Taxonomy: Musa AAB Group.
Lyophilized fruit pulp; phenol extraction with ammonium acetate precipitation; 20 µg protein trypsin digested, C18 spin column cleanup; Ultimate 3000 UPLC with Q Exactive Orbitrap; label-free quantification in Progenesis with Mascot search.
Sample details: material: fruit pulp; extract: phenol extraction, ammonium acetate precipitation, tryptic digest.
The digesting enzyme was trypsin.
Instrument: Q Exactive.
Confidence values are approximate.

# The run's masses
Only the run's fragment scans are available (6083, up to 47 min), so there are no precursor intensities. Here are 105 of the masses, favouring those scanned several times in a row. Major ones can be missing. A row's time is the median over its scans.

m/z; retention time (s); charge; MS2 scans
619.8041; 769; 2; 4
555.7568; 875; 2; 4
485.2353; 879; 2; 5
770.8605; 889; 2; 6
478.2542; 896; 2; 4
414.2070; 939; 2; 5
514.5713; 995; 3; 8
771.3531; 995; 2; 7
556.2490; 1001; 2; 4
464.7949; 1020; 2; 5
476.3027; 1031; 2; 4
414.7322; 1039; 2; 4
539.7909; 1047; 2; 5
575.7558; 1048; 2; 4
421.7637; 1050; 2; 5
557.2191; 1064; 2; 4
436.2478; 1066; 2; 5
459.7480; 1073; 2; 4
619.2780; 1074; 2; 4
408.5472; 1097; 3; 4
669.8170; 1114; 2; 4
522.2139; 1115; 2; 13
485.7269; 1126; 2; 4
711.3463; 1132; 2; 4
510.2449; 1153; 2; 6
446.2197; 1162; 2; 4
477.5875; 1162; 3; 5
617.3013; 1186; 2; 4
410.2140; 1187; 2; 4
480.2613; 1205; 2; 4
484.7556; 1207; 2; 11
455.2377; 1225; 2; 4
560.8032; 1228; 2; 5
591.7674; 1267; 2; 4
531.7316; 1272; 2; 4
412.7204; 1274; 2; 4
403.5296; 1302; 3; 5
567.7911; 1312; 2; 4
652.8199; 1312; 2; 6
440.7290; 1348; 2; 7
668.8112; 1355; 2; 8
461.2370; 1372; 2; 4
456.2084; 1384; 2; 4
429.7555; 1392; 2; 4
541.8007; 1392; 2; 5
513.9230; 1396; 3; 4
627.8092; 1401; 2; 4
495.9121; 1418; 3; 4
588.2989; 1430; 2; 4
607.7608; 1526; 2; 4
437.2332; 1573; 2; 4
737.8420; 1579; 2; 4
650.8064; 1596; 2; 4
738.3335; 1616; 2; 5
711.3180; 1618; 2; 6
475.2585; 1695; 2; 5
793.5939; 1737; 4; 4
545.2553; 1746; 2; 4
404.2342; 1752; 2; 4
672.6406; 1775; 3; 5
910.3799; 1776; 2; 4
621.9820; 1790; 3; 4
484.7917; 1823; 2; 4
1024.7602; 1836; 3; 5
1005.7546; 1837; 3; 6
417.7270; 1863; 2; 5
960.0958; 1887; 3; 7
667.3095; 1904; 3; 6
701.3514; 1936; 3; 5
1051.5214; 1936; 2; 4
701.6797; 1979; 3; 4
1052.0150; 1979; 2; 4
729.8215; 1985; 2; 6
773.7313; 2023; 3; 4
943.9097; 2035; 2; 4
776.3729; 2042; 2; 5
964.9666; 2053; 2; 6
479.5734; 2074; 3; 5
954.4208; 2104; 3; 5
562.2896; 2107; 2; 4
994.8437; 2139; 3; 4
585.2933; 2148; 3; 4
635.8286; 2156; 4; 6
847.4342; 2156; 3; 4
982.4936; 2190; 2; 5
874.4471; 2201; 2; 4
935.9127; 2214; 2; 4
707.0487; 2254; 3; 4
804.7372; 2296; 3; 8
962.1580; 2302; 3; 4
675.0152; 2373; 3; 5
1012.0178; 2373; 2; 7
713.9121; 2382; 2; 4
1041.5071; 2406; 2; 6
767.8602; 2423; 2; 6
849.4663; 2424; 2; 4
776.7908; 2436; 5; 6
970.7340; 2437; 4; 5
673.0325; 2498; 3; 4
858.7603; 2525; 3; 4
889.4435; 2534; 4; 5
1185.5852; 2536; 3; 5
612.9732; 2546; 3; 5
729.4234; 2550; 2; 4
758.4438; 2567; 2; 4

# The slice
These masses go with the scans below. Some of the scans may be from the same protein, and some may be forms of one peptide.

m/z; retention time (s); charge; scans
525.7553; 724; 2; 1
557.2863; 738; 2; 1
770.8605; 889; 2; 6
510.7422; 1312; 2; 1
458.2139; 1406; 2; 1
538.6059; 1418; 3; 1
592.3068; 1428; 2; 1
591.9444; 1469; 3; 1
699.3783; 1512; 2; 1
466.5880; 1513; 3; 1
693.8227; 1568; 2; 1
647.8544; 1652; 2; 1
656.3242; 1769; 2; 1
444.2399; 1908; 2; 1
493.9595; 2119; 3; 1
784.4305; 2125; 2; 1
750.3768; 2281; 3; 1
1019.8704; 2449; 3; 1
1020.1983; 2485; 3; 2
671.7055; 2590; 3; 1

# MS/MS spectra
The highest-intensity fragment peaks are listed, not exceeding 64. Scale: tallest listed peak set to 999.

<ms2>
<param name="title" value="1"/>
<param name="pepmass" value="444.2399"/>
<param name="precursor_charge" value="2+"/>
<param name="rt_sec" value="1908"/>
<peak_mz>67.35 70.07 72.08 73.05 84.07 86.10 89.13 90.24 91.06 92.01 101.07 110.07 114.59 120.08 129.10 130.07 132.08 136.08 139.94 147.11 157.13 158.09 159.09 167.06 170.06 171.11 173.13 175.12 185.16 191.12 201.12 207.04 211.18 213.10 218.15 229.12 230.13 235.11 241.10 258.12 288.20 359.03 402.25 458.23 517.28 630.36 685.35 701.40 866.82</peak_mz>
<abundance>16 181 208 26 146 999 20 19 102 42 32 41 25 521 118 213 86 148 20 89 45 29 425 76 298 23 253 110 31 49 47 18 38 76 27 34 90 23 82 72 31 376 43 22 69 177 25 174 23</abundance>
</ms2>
Matched peaks: {"y1 +R": 175.12, "y2 +L": 288.20, "y3 +N": 402.25, "y4 +D": 517.28, "y5 +I": 630.36, "y6 +A": 701.40, "b2 +WA": 258.12, "y1-NH3": 158.09, "a2": 230.13, "Imm-L/I": 86.10, "Imm-W": 159.09}
Interpretation: WAIDNLR
Assignment confidence: 50%
Not ruled out: WALDNLR (50%)
Protein: (wild Malaysian banana) hypothetical protein (GSMUA_150120.1, A0A804JCD3, Musa acuminata)

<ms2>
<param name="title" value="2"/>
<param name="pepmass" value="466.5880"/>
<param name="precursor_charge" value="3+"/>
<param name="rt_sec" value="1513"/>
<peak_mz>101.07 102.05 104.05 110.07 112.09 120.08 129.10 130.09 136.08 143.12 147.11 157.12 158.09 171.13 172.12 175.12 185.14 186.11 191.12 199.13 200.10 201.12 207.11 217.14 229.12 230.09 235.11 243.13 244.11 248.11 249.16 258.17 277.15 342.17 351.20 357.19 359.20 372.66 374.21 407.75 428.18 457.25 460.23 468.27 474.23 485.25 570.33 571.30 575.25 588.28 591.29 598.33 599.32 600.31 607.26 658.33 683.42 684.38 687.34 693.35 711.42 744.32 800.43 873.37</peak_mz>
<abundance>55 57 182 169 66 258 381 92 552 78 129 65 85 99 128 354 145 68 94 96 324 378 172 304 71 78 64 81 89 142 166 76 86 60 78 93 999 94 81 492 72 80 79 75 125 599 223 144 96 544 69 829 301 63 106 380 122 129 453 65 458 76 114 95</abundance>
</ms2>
Matched peaks: {"y1 +R": 175.12, "y3 +PS": 359.20, "y4 +D": 474.23, "y5 +N": 588.28, "y6 +V": 687.34, "y7 +L": 800.43, "b3 +RAE": 357.19, "b4 +Q": 485.25, "b4++": 243.13, "b5 +L": 598.33, "b6 +L": 711.42, "y1-NH3": 158.09, "y3-NH3": 342.17, "a5": 570.33, "a6": 683.42, "Imm-Q": 101.07, "Imm-E": 102.05, "Imm-R-NH3": 112.09}
Interpretation: RAEQLLVNDPSR
Assignment confidence: 99%
Protein: Aspartate aminotransferase (GSMUA_27860.1, A0A804K071, Musa acuminata)

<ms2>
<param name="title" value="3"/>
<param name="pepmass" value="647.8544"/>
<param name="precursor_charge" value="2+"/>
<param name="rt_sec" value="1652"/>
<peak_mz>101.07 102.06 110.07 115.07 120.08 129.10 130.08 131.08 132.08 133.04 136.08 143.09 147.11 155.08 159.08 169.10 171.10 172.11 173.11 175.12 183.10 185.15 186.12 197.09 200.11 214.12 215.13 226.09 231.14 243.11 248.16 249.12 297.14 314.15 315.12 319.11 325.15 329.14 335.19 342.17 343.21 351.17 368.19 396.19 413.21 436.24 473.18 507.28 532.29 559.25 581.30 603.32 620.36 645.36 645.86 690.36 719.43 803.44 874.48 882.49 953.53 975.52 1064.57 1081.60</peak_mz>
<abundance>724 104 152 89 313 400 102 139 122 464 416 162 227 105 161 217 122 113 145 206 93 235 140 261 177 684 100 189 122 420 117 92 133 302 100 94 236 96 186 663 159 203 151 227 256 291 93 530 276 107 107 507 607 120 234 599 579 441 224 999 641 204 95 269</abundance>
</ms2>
Matched peaks: {"y1 +K": 147.11, "y2 +T": 248.16, "y3 +S": 335.19, "y4 +T": 436.24, "y5 +A": 507.28, "y6 +I": 620.36, "y7 +V": 719.43, "y8 +Y": 882.49, "y9 +A": 953.53, "b2 +VN": 214.12, "b4 +QA": 413.21, "y1-H2O": 129.10, "y10-NH3": 1064.57, "y10-H2O++": 532.29, "b2-NH3": 197.09, "b3-NH3": 325.15, "b4-NH3": 396.19, "b5-NH3": 559.25, "a2": 186.12, "internal NQ": 243.11, "Imm-Q": 101.07, "Imm-Y": 136.08}
Interpretation: VNQAYVIATSTK
Assignment confidence: 99%
Protein: 60S ribosomal protein L6 (GSMUA_241440.1, A0A804KMM4, Musa acuminata)

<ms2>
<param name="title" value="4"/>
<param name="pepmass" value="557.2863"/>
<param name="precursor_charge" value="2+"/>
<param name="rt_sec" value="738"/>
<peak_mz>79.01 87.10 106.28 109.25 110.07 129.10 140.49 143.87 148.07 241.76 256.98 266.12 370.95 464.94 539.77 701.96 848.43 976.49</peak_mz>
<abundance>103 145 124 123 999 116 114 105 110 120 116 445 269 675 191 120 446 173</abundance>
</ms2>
Matched peaks: {"y7": 848.43, "y8 +Q": 976.49, "b2 +HQ": 266.12, "Imm-H": 110.07}
Interpretation: HQDSLKTER
Assignment confidence: 50%
Not ruled out: other (50%)
Protein: (wild Malaysian banana) hypothetical protein (GSMUA_143080.1, A0A804IY22, Musa acuminata), if the peptide is right

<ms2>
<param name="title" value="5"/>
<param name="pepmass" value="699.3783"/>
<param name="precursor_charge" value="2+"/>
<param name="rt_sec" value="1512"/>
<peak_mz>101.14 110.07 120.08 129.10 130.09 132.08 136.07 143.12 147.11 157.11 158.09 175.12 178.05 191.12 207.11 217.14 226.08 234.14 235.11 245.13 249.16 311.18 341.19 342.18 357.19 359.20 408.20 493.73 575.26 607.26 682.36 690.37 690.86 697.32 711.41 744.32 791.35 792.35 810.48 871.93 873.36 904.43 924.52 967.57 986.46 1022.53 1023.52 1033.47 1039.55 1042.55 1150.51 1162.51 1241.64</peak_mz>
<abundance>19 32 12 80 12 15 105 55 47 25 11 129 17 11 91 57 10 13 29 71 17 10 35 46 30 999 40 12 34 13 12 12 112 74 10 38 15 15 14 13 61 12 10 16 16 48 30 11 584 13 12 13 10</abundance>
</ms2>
Same neutral mass as scan 2, in a different charge state and at about the same time. Shared peaks include that scan's b3, b6, y1 and y3.
Matched peaks: {"y1 +R": 175.12, "y3 +PS": 359.20, "y11": 1241.64, "b3 +RAE": 357.19, "b6 +QLL": 711.41, "b7 +V": 810.48, "b8 +N": 924.52, "b9 +D": 1039.55, "y1-H2O": 157.11, "y1-NH3": 158.09, "y3-H2O": 341.19, "y3-NH3": 342.18, "b9-NH3": 1022.53, "p-H2O++": 690.37, "p-NH3++": 690.86}
Interpretation: RAEQLLVNDPSR
Assignment confidence: 99%
Protein: Aspartate aminotransferase (GSMUA_27860.1, A0A804K071, Musa acuminata)

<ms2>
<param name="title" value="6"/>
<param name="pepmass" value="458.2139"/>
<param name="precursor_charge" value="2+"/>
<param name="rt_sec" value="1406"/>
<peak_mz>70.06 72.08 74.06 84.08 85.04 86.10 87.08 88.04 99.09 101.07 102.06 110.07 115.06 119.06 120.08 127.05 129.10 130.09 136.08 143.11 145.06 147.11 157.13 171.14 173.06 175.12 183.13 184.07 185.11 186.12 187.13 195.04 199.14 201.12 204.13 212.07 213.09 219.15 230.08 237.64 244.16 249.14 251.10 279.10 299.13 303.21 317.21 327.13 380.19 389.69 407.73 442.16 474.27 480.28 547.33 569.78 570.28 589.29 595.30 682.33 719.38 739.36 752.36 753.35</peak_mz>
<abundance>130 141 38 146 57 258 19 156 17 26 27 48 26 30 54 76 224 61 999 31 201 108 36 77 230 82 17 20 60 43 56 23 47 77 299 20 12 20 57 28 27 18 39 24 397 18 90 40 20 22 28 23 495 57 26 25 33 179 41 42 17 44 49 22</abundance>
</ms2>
Matched peaks: {"y1 +R": 175.12, "y4 +PTT": 474.27, "y4++": 237.64, "y5 +D": 589.29, "y6 +Y": 752.36, "b2 +YY": 327.13, "b3 +D": 442.16, "a2": 299.13, "Imm-T": 74.06, "Imm-D": 88.04, "Imm-Y": 136.08}
Interpretation: YYDPTTR
Assignment confidence: 90%
Protein: Aspartate aminotransferase (GSMUA_27860.1, A0A804K071, Musa acuminata)

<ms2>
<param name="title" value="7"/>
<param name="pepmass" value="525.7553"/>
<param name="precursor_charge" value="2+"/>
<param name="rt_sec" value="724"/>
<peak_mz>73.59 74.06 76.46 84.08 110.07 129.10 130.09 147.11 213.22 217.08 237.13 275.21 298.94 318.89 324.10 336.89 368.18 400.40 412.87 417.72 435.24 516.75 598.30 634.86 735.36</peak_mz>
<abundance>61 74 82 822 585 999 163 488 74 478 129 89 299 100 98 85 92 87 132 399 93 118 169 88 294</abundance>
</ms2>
Matched peaks: none
Interpretation: unknown

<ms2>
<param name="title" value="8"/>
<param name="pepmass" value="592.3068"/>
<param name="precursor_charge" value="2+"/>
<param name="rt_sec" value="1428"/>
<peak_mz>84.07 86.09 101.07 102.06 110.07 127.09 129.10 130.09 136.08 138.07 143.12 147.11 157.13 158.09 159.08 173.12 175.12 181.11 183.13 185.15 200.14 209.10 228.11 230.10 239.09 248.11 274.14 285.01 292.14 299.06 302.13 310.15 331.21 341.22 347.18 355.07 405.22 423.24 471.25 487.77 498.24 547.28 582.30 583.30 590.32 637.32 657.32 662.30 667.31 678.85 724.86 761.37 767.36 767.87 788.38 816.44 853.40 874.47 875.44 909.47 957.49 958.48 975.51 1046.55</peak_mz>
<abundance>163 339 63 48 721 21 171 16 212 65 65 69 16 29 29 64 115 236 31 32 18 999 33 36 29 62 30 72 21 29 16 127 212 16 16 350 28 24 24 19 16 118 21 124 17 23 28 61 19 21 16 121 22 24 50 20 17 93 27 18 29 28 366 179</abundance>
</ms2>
Matched peaks: {"y1 +R": 175.12, "y3 +VG": 331.21, "y5 +TD": 547.28, "y5++": 274.14, "y6 +D": 662.30, "y7 +V": 761.37, "y8 +I": 874.47, "y9 +T": 975.51, "y10 +A": 1046.55, "b2 +HA": 209.10, "b3 +T": 310.15, "b4 +I": 423.24, "b6 +VD": 637.32, "b8 +TD": 853.40, "y1-NH3": 158.09, "y9-H2O": 957.49, "y9-NH3": 958.48, "b3-H2O": 292.14, "b4-H2O": 405.22, "a2": 181.11, "p-H2O++": 583.30, "Imm-L/I": 86.09, "Imm-H": 110.07}
Interpretation: HATIVDTDVGR
Assignment confidence: 99%
Protein: CN hydrolase domain-containing protein (A0A804HQT4, Musa acuminata)

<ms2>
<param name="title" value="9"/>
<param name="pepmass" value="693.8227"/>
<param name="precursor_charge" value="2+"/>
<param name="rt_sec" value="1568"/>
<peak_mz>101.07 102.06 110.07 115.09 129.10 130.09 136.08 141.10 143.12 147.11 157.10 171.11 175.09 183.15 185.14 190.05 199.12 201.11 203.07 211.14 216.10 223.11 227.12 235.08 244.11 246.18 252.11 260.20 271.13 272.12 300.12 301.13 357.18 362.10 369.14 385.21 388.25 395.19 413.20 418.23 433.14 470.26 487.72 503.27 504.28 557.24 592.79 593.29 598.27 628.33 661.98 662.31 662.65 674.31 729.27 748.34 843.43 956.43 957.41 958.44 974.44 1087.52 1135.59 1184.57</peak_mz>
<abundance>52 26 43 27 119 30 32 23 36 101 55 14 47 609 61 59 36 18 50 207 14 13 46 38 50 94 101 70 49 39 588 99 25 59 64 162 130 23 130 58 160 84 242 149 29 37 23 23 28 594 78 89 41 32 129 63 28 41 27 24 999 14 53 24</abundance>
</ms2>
Matched peaks: {"y1 +K": 147.11, "y2 +V": 246.18, "y4 +GD": 418.23, "y7 +TND": 748.34, "y9 +PE": 974.44, "y9++": 487.72, "y10 +I": 1087.52, "y11 +P": 1184.57, "y11++": 592.79, "b2 +SD": 203.07, "b3 +P": 300.12, "b4 +I": 413.20, "y1-H2O": 129.10, "y1-NH3": 130.09, "y9-H2O": 956.43, "y9-NH3": 957.41, "b4-H2O": 395.19, "a3": 272.12, "a4": 385.21, "Imm-E": 102.06, "y11++ M+1": 593.29}
Interpretation: SDPIPETNDGDVK
Assignment confidence: 50%
Not ruled out: SDPLPETNDGDVK (50%)
Protein: Protein disulfide isomerase-like 1-4 (GSMUA_348340.1, A0A8D6ZKB8, Musa acuminata)

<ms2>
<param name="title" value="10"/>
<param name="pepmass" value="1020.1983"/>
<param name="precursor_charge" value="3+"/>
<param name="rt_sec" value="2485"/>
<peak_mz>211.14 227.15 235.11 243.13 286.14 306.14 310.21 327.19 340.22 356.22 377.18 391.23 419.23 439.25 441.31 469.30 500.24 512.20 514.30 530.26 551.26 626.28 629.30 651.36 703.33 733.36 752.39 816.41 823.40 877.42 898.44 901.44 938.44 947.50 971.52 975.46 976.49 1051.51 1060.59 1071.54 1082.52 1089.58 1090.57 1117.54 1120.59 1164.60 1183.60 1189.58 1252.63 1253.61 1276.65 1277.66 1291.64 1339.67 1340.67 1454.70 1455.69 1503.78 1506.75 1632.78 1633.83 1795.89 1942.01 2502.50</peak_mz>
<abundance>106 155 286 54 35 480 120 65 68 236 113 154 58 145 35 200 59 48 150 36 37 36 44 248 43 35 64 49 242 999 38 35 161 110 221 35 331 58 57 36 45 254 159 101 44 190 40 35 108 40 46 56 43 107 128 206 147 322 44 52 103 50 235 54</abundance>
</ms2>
Matched peaks: {"y4": 514.30, "y5 +H": 651.36, "y7 +GD": 823.40, "y8 +D": 938.44, "y9 +L": 1051.51, "y10 +L": 1164.60, "y11 +I": 1277.66, "y13 +PE": 1503.78, "y13++": 752.39, "y17": 1942.01, "y17++": 971.52, "b2 +YA": 235.11, "b3 +A": 306.14, "b4 +I": 419.23, "b7 +AQD": 733.36, "b11": 1117.54, "y23-NH3++": 1276.65, "a4": 391.23, "internal N[Deamidated]GL": 286.14, "internal LVP": 310.21, "internal EIL": 356.22, "internal PIVE": 439.25, "internal EILL": 469.30}
Interpretation: YAAIAQDN[Deamidated]GLVPIVEPEILLDGDHPIER
Assignment confidence: 85%
Not ruled out: other (15%)
Protein: Fructose-bisphosphate aldolase (GSMUA_157090.1, A0A804JF00, Musa acuminata)

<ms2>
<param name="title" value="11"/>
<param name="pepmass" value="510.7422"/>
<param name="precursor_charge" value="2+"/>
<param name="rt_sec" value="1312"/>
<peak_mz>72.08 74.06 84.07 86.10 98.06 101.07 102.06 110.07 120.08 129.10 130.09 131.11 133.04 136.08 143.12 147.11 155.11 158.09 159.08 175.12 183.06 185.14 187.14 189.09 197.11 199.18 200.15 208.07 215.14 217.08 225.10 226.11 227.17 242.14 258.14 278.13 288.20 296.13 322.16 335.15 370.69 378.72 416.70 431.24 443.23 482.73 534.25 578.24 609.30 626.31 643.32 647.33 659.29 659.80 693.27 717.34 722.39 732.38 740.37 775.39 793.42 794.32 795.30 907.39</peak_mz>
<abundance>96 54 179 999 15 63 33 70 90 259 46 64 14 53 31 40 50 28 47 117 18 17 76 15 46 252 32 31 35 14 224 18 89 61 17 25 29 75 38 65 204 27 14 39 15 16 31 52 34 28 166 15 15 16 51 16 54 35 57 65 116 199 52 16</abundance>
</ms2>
Matched peaks: {"y1 +R": 175.12, "y2 +C[Carbamidomethyl]": 335.15, "y4 +QD": 578.24, "y5 +D": 693.27, "y6 +T": 794.32, "y7 +L": 907.39, "b2 +LL": 227.17, "y1-NH3": 158.09, "a2": 199.18, "Imm-T": 74.06, "Imm-L/I": 86.10, "Imm-Q": 101.07, "Imm-C(cam)": 133.04}
Interpretation: LLTDQDC[Carbamidomethyl]R
Assignment confidence: 99%
Protein: glycerate dehydrogenase (GSMUA_273300.1, A0A8D6ZZU3, Musa acuminata)

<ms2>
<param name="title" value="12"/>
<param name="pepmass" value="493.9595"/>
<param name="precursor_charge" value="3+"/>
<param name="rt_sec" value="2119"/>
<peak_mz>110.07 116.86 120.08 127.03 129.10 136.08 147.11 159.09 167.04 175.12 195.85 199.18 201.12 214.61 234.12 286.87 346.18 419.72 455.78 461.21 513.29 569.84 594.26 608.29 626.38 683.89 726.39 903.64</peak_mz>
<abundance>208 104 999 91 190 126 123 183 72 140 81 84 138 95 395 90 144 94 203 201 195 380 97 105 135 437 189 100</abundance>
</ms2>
Matched peaks: {"y1 +R": 175.12, "y8++": 455.78, "y9++ +D": 513.29, "y10++ +L": 569.84, "y11++ +I": 626.38, "y12++ +D": 683.89, "a2": 201.12}
Interpretation: IDILDQALLRPGR
Assignment confidence: 99%
Protein: (wild Malaysian banana) hypothetical protein (GSMUA_329500.1, A0A804L0U2, Musa acuminata)

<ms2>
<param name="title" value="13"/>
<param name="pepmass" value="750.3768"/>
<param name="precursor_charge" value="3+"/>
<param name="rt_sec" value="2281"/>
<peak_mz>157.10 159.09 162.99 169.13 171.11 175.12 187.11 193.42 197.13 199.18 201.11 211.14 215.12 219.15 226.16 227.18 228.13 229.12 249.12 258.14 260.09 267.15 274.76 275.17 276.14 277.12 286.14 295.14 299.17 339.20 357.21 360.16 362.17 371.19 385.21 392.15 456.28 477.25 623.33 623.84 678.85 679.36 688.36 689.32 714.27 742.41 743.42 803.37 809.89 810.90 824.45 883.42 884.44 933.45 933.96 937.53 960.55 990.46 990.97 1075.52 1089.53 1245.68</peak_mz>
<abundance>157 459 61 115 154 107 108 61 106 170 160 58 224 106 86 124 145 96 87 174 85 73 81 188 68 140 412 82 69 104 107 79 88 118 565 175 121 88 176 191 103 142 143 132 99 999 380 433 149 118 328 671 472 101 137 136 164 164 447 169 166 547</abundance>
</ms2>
Matched peaks: {"y2 +QK": 275.17, "y7": 742.41, "y11": 1245.68, "y11++": 623.33, "y14++ +EDE": 809.89, "y15++ +F": 883.42, "y17++ +DV": 990.46, "y19++ +GL": 1075.52, "b2 +VG": 157.10, "b4 +LD": 385.21, "y2-NH3": 258.14, "y12-H2O++": 678.85, "a4": 357.21, "internal GLD": 286.14, "internal PGLA": 339.20, "internal DVF": 362.17, "internal GLAE": 371.19, "internal FED": 392.15, "y11++ M+1": 623.84, "y12-H2O++ M+1": 679.36}
Interpretation: VGLDVFEDEPFMKPGLAEQK
Assignment confidence: 90%
Protein: glycerate dehydrogenase (GSMUA_273300.1, A0A8D6ZZU3, Musa acuminata)

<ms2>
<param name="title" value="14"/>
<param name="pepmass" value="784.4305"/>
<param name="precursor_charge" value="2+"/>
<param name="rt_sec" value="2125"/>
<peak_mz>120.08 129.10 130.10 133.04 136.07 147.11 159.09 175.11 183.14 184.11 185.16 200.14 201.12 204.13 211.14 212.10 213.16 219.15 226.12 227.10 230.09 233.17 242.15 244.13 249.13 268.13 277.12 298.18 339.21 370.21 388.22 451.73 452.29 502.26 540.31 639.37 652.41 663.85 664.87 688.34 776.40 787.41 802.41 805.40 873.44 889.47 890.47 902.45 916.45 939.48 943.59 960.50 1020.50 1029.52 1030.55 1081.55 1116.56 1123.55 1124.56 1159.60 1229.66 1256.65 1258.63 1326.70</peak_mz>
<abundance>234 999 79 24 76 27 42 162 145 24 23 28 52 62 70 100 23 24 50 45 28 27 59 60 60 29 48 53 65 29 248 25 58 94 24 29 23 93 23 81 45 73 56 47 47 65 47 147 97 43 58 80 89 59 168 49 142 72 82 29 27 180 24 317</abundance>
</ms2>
Matched peaks: {"y1 +K": 147.11, "y2 +G": 204.13, "y4 +PS": 388.22, "y5 +N": 502.26, "y6 +W": 688.34, "y7 +V": 787.41, "y8 +E": 916.45, "y9 +I": 1029.52, "y10 +S": 1116.56, "y11 +I": 1229.66, "y12 +P": 1326.70, "y12++": 663.85, "b2 +[Acetyl]-AK": 242.15, "b4 +PI": 452.29, "b6 +SI": 652.41, "y1-H2O": 129.10, "y4-H2O": 370.21, "internal PIS": 298.18, "internal PISIE": 540.31, "internal PISIEV": 639.37, "Imm-W": 159.09}
Interpretation: [Acetyl]-AKPISIEVWNPSGK
Assignment confidence: 95%
Protein: glycerate dehydrogenase (GSMUA_273300.1, A0A8D6ZZU3, Musa acuminata)

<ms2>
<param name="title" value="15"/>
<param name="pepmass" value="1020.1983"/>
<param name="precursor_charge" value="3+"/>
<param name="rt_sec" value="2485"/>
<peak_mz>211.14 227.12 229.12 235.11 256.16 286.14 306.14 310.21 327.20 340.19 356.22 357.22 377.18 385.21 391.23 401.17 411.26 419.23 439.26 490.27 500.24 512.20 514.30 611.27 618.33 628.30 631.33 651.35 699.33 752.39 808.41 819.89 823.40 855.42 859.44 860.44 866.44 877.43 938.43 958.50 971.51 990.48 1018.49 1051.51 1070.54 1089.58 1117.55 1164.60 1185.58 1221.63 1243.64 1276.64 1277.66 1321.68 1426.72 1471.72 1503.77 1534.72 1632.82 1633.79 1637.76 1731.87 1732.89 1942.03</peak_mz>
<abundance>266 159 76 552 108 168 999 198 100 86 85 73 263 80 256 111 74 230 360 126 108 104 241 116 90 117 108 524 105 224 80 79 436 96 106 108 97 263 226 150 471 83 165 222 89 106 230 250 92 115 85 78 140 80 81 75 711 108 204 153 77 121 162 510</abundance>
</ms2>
Same precursor as scan 10 and at about the same time. Recurring here: that scan's y8, y9, y10, y11, y13, y13++, y17 and y17++.
Matched peaks: {"y4": 514.30, "y5 +H": 651.35, "y7 +GD": 823.40, "y8 +D": 938.43, "y9 +L": 1051.51, "y10 +L": 1164.60, "y11 +I": 1277.66, "y13 +PE": 1503.77, "y13++": 752.39, "y14 +E": 1632.82, "y15 +V": 1731.87, "y15++": 866.44, "y17 +PI": 1942.03, "y17++": 971.51, "b2 +YA": 235.11, "b3 +A": 306.14, "b4 +I": 419.23, "b5 +A": 490.27, "b6 +Q": 618.33, "b10": 1018.49, "b11 +V": 1117.55, "b25++": 1321.68, "y14-NH3++": 808.41, "y23-NH3++": 1276.64, "a4": 391.23, "internal VE": 229.12, "internal AAI": 256.16, "internal N[Deamidated]GL": 286.14, "internal LVP": 310.21, "internal AAIA": 327.20, "internal PEI": 340.19, "internal EIL": 356.22, "internal N[Deamidated]GLV": 385.21, "internal DN[Deamidated]GL": 401.17, "internal PIVE": 439.26, "y15 M+1": 1732.89}
Interpretation: YAAIAQDN[Deamidated]GLVPIVEPEILLDGDHPIER
Assignment confidence: 90%
Protein: Fructose-bisphosphate aldolase (GSMUA_157090.1, A0A804JF00, Musa acuminata)

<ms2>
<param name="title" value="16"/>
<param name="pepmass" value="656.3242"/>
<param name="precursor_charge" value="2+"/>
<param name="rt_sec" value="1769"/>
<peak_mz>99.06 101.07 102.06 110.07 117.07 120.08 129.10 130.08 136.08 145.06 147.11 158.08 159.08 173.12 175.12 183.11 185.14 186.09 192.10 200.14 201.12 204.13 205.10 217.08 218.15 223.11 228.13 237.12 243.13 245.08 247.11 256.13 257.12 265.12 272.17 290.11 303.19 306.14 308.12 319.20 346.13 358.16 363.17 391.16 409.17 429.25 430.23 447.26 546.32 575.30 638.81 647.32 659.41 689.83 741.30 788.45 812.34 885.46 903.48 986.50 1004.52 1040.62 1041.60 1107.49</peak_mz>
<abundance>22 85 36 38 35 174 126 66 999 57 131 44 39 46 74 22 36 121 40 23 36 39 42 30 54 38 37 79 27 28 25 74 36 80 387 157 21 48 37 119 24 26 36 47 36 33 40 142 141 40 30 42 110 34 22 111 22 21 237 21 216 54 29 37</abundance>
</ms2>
Matched peaks: {"y1 +K": 147.11, "y2 +A": 218.15, "y3 +T": 319.20, "y4 +Q": 447.26, "y5 +V": 546.32, "y6 +L": 659.41, "y7 +E": 788.45, "y8 +D": 903.48, "y9 +T": 1004.52, "b3 +GSY": 308.12, "b4 +T": 409.17, "y2-H2O": 200.14, "y4-H2O": 429.25, "y4-NH3": 430.23, "y8-H2O": 885.46, "y10-H2O++": 575.30, "b3-H2O": 290.11, "b4-H2O": 391.16, "a2": 117.07, "p-H2O++": 647.32, "internal TD": 217.08, "internal VQ": 228.13, "internal YT-CO": 237.12, "internal EL": 243.13, "internal DE": 245.08, "internal YT-H2O": 247.11, "internal YT": 265.12, "internal TDE": 346.13, "internal DEL": 358.16, "Imm-Q": 101.07, "Imm-Y": 136.08}
Interpretation: GSYTDELVQTAK
Assignment confidence: 99%
Protein: Fructose-bisphosphate aldolase (GSMUA_157090.1, A0A804JF00, Musa acuminata)

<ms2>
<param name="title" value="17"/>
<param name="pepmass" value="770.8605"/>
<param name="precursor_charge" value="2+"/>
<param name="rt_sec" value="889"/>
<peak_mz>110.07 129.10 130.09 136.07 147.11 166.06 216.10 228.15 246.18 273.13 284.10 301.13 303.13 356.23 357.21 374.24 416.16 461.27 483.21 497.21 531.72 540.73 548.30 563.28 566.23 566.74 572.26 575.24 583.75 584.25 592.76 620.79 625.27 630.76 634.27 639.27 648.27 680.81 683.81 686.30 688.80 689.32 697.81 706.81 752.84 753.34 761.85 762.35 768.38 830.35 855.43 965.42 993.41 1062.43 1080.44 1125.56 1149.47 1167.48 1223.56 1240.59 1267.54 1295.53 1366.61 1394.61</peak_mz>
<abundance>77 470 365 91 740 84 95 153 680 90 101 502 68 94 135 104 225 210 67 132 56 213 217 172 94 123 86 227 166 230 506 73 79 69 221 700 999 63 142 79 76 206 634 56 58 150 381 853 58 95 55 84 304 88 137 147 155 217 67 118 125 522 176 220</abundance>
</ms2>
Matched peaks: none
Interpretation: unidentified

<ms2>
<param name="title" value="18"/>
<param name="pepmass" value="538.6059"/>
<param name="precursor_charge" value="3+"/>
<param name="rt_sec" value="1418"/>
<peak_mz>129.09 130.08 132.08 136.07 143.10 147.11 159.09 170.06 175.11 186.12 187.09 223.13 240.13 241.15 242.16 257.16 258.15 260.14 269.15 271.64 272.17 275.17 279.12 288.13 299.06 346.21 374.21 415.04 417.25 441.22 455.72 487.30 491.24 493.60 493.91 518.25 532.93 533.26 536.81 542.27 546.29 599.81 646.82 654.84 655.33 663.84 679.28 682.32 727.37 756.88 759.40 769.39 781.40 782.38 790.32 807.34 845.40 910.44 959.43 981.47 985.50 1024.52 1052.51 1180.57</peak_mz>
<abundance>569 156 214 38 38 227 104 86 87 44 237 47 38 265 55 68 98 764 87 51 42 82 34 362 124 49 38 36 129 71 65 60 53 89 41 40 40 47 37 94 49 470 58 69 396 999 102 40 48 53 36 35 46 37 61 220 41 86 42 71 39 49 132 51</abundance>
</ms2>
Matched peaks: {"y2 +QK": 275.17, "y3 +A": 346.21, "y4 +A": 417.25, "y7 +NVE": 759.40, "y9 +PE": 985.50, "y11++ +GR": 599.81, "y12++ +Q": 663.84, "y13++ +W": 756.88, "b2 +TW": 288.13, "y2-H2O": 257.16, "y2-NH3": 258.15, "y12-H2O++": 654.84, "y12-NH3++": 655.33, "a2": 260.14, "p-NH3+++": 532.93, "Imm-W": 159.09, "p-NH3+++ M+1": 533.26}
Interpretation: TWQGRPENVEAAQK
Assignment confidence: 99%
Protein: Fructose-bisphosphate aldolase (GSMUA_157090.1, A0A804JF00, Musa acuminata)

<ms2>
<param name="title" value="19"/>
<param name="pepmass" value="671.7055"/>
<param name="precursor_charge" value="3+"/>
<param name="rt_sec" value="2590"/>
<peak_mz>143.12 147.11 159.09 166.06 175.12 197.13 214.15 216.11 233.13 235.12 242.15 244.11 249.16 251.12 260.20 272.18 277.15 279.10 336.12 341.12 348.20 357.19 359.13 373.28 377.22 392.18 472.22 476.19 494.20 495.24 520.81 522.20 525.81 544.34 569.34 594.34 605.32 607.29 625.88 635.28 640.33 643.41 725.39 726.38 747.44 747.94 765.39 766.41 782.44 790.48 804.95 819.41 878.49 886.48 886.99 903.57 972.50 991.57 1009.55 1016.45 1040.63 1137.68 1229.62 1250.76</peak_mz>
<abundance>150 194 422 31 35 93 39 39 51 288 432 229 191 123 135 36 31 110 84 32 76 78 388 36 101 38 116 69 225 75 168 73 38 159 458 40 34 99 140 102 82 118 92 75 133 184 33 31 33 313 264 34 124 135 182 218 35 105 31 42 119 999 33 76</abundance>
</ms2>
Matched peaks: {"y1 +K": 147.11, "y2 +L": 260.20, "y3 +L": 373.28, "y5 +GN": 544.34, "y6 +V": 643.41, "y7 +F": 790.48, "y8 +L": 903.57, "y9 +H": 1040.63, "y9++": 520.81, "y10 +P": 1137.68, "y10++": 569.34, "y11 +L": 1250.76, "y11++": 625.88, "y13++ +GW": 747.44, "y14++ +D": 804.95, "y15++ +Y": 886.48, "b3 +AGL": 242.15, "b13-H2O++": 726.38, "a3": 214.15, "internal GW-CO": 216.11, "internal PH": 235.12, "internal GW": 244.11, "internal LY-CO": 249.16, "internal LY": 277.15, "internal YD": 279.10, "internal YDG": 336.12, "internal LPH": 348.20, "internal GWL": 357.19, "internal DGW": 359.13, "internal LYD": 392.18, "internal DGWL": 472.22, "internal YDGW": 522.20, "internal PHLFV": 594.34, "Imm-W": 159.09, "y13++ M+1": 747.94}
Interpretation: AGLYDGWLPHLFVGNLLK
Assignment confidence: 99%
Protein: glycerate dehydrogenase (GSMUA_273300.1, A0A8D6ZZU3, Musa acuminata)

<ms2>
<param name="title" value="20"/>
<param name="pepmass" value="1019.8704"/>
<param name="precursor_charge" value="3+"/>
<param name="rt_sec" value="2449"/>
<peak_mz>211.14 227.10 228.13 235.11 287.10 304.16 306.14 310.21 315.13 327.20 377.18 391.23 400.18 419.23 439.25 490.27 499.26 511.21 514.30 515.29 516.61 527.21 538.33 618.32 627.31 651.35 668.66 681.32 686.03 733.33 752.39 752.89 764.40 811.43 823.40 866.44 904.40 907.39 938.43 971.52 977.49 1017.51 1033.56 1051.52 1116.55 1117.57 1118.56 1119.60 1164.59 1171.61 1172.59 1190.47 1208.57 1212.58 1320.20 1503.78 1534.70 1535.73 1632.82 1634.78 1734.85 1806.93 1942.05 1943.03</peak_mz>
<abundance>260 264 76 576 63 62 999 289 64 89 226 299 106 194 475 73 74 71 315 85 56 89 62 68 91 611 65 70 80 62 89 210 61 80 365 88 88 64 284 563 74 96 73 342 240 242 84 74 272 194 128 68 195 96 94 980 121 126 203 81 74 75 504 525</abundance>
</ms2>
Compared with scan 10, the neutral mass is about 0.98 Da lighter. The peaks in common include scan 10's y7, y8, y9, y10, y13, y13++, y17 and y17++. Shifted by that mass: that scan's b11 to 1116.55.
Matched peaks: {"y2 +ER": 304.16, "y4 +PI": 514.30, "y5 +H": 651.35, "y7 +GD": 823.40, "y8 +D": 938.43, "y9 +L": 1051.52, "y10 +L": 1164.59, "y13 +PEI": 1503.78, "y13++": 752.39, "y14 +E": 1632.82, "y15++ +V": 866.44, "y17 +PI": 1942.05, "y17++": 971.52, "y24++": 1320.20, "b2 +YA": 235.11, "b3 +A": 306.14, "b4 +I": 419.23, "b5 +A": 490.27, "b6 +Q": 618.32, "b9 +DNG": 904.40, "b10 +L": 1017.51, "b11 +V": 1116.55, "a4": 391.23, "internal PI": 211.14, "internal EP": 227.10, "internal DNG": 287.10, "internal LVP": 310.21, "internal AQD": 315.13, "internal AAIA": 327.20, "internal DNGL": 400.18, "internal PIVE": 439.25}
Interpretation: YAAIAQDNGLVPIVEPEILLDGDHPIER
Assignment confidence: 99%
Protein: Fructose-bisphosphate aldolase (GSMUA_157090.1, A0A804JF00, Musa acuminata)

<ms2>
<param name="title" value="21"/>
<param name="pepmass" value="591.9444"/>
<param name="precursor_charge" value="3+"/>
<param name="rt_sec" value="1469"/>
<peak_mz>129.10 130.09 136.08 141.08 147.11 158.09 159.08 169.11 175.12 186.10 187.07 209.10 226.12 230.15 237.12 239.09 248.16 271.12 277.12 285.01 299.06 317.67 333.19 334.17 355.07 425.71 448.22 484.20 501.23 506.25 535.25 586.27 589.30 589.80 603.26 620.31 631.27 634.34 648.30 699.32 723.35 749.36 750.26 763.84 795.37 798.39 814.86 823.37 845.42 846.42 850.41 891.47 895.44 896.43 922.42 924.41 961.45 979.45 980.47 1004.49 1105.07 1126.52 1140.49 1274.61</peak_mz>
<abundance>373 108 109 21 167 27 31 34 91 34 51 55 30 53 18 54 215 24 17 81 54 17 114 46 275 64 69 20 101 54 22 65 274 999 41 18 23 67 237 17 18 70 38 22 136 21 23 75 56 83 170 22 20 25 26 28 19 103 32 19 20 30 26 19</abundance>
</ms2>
Matched peaks: {"y1 +K": 147.11, "y2 +T": 248.16, "y4 +EE": 506.25, "y5 +K": 634.34, "y5++": 317.67, "y6 +D": 749.36, "y7 +T": 850.41, "y7++": 425.71, "y8 +E": 979.45, "y9 +F": 1126.52, "y14++": 823.37, "b5": 501.23, "b6 +F": 648.30, "b7 +F": 795.37, "b8 +E": 924.41, "b10 +TD": 1140.49, "b12++ +KE": 699.32, "b13++ +E": 763.84, "y1-H2O": 129.10, "y2-H2O": 230.15, "y8-H2O": 961.45, "y14-NH3++": 814.86, "b5-NH3": 484.20, "b6-NH3": 631.27, "a6": 620.31, "p-NH3+++": 586.27}
Interpretation: KGEGEFFETDKEETK
Assignment confidence: 99%
Protein: 60S ribosomal protein L6 (GSMUA_241440.1, A0A804KMM4, Musa acuminata)

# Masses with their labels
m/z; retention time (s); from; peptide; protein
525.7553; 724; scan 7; unlabelled; -
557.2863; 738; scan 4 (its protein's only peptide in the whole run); HQDSLKTER (uncertain); (wild Malaysian banana) hypothetical protein (A0A804IY22), if the peptide is right (rests on one peptide)
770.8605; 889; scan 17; unlabelled; -
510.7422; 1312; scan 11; LLTDQDC[Carbamidomethyl]R; glycerate dehydrogenase (A0A8D6ZZU3)
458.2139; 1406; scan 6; YYDPTTR; Aspartate aminotransferase (A0A804K071)
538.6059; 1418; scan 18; TWQGRPENVEAAQK; Fructose-bisphosphate aldolase (A0A804JF00)
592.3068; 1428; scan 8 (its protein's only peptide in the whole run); HATIVDTDVGR; CN hydrolase domain-containing protein (A0A804HQT4) (rests on one peptide)
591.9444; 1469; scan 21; KGEGEFFETDKEETK; 60S ribosomal protein L6 (A0A804KMM4)
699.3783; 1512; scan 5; RAEQLLVNDPSR; Aspartate aminotransferase (A0A804K071)
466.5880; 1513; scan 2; RAEQLLVNDPSR; Aspartate aminotransferase (A0A804K071)
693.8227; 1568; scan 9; SDPIPETNDGDVK (I or L uncertain); Protein disulfide isomerase-like 1-4 (A0A8D6ZKB8)
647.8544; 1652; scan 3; VNQAYVIATSTK; 60S ribosomal protein L6 (A0A804KMM4)
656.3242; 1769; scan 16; GSYTDELVQTAK; Fructose-bisphosphate aldolase (A0A804JF00)
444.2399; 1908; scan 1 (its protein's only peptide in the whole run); WAIDNLR (I or L uncertain); (wild Malaysian banana) hypothetical protein (A0A804JCD3) (rests on one peptide)
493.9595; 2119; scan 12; IDILDQALLRPGR; (wild Malaysian banana) hypothetical protein (A0A804L0U2)
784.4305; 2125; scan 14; [Acetyl]-AKPISIEVWNPSGK; glycerate dehydrogenase (A0A8D6ZZU3)
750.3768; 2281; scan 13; VGLDVFEDEPFMKPGLAEQK; glycerate dehydrogenase (A0A8D6ZZU3)
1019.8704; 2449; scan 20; YAAIAQDNGLVPIVEPEILLDGDHPIER; Fructose-bisphosphate aldolase (A0A804JF00)
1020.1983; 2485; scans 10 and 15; YAAIAQDN[Deamidated]GLVPIVEPEILLDGDHPIER; Fructose-bisphosphate aldolase (A0A804JF00)
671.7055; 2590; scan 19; AGLYDGWLPHLFVGNLLK; glycerate dehydrogenase (A0A8D6ZZU3)

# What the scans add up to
- Scans 2, 5 and 6: 2 peptides of Aspartate aminotransferase (GSMUA_27860.1, A0A804K071, Musa acuminata). These scans cover residues 108-119 and 207-213 of its 459 residues.
- Scans 3 and 21: 2 peptides of 60S ribosomal protein L6 (GSMUA_241440.1, A0A804KMM4, Musa acuminata). These scans cover residues 135-146 and 172-186 of its 234 residues.
- Scans 10, 15, 16, 18 and 20: 3 peptides of Fructose-bisphosphate aldolase (GSMUA_157090.1, A0A804JF00, Musa acuminata). These scans cover residues 42-53, 204-231 and 341-354 of its 391 residues.
- Scans 11, 13, 14 and 19: 4 peptides of glycerate dehydrogenase (GSMUA_273300.1, A0A8D6ZZU3, Musa acuminata). These scans cover residues 2-15, 32-39, 153-170 and 308-327 of its 400 residues.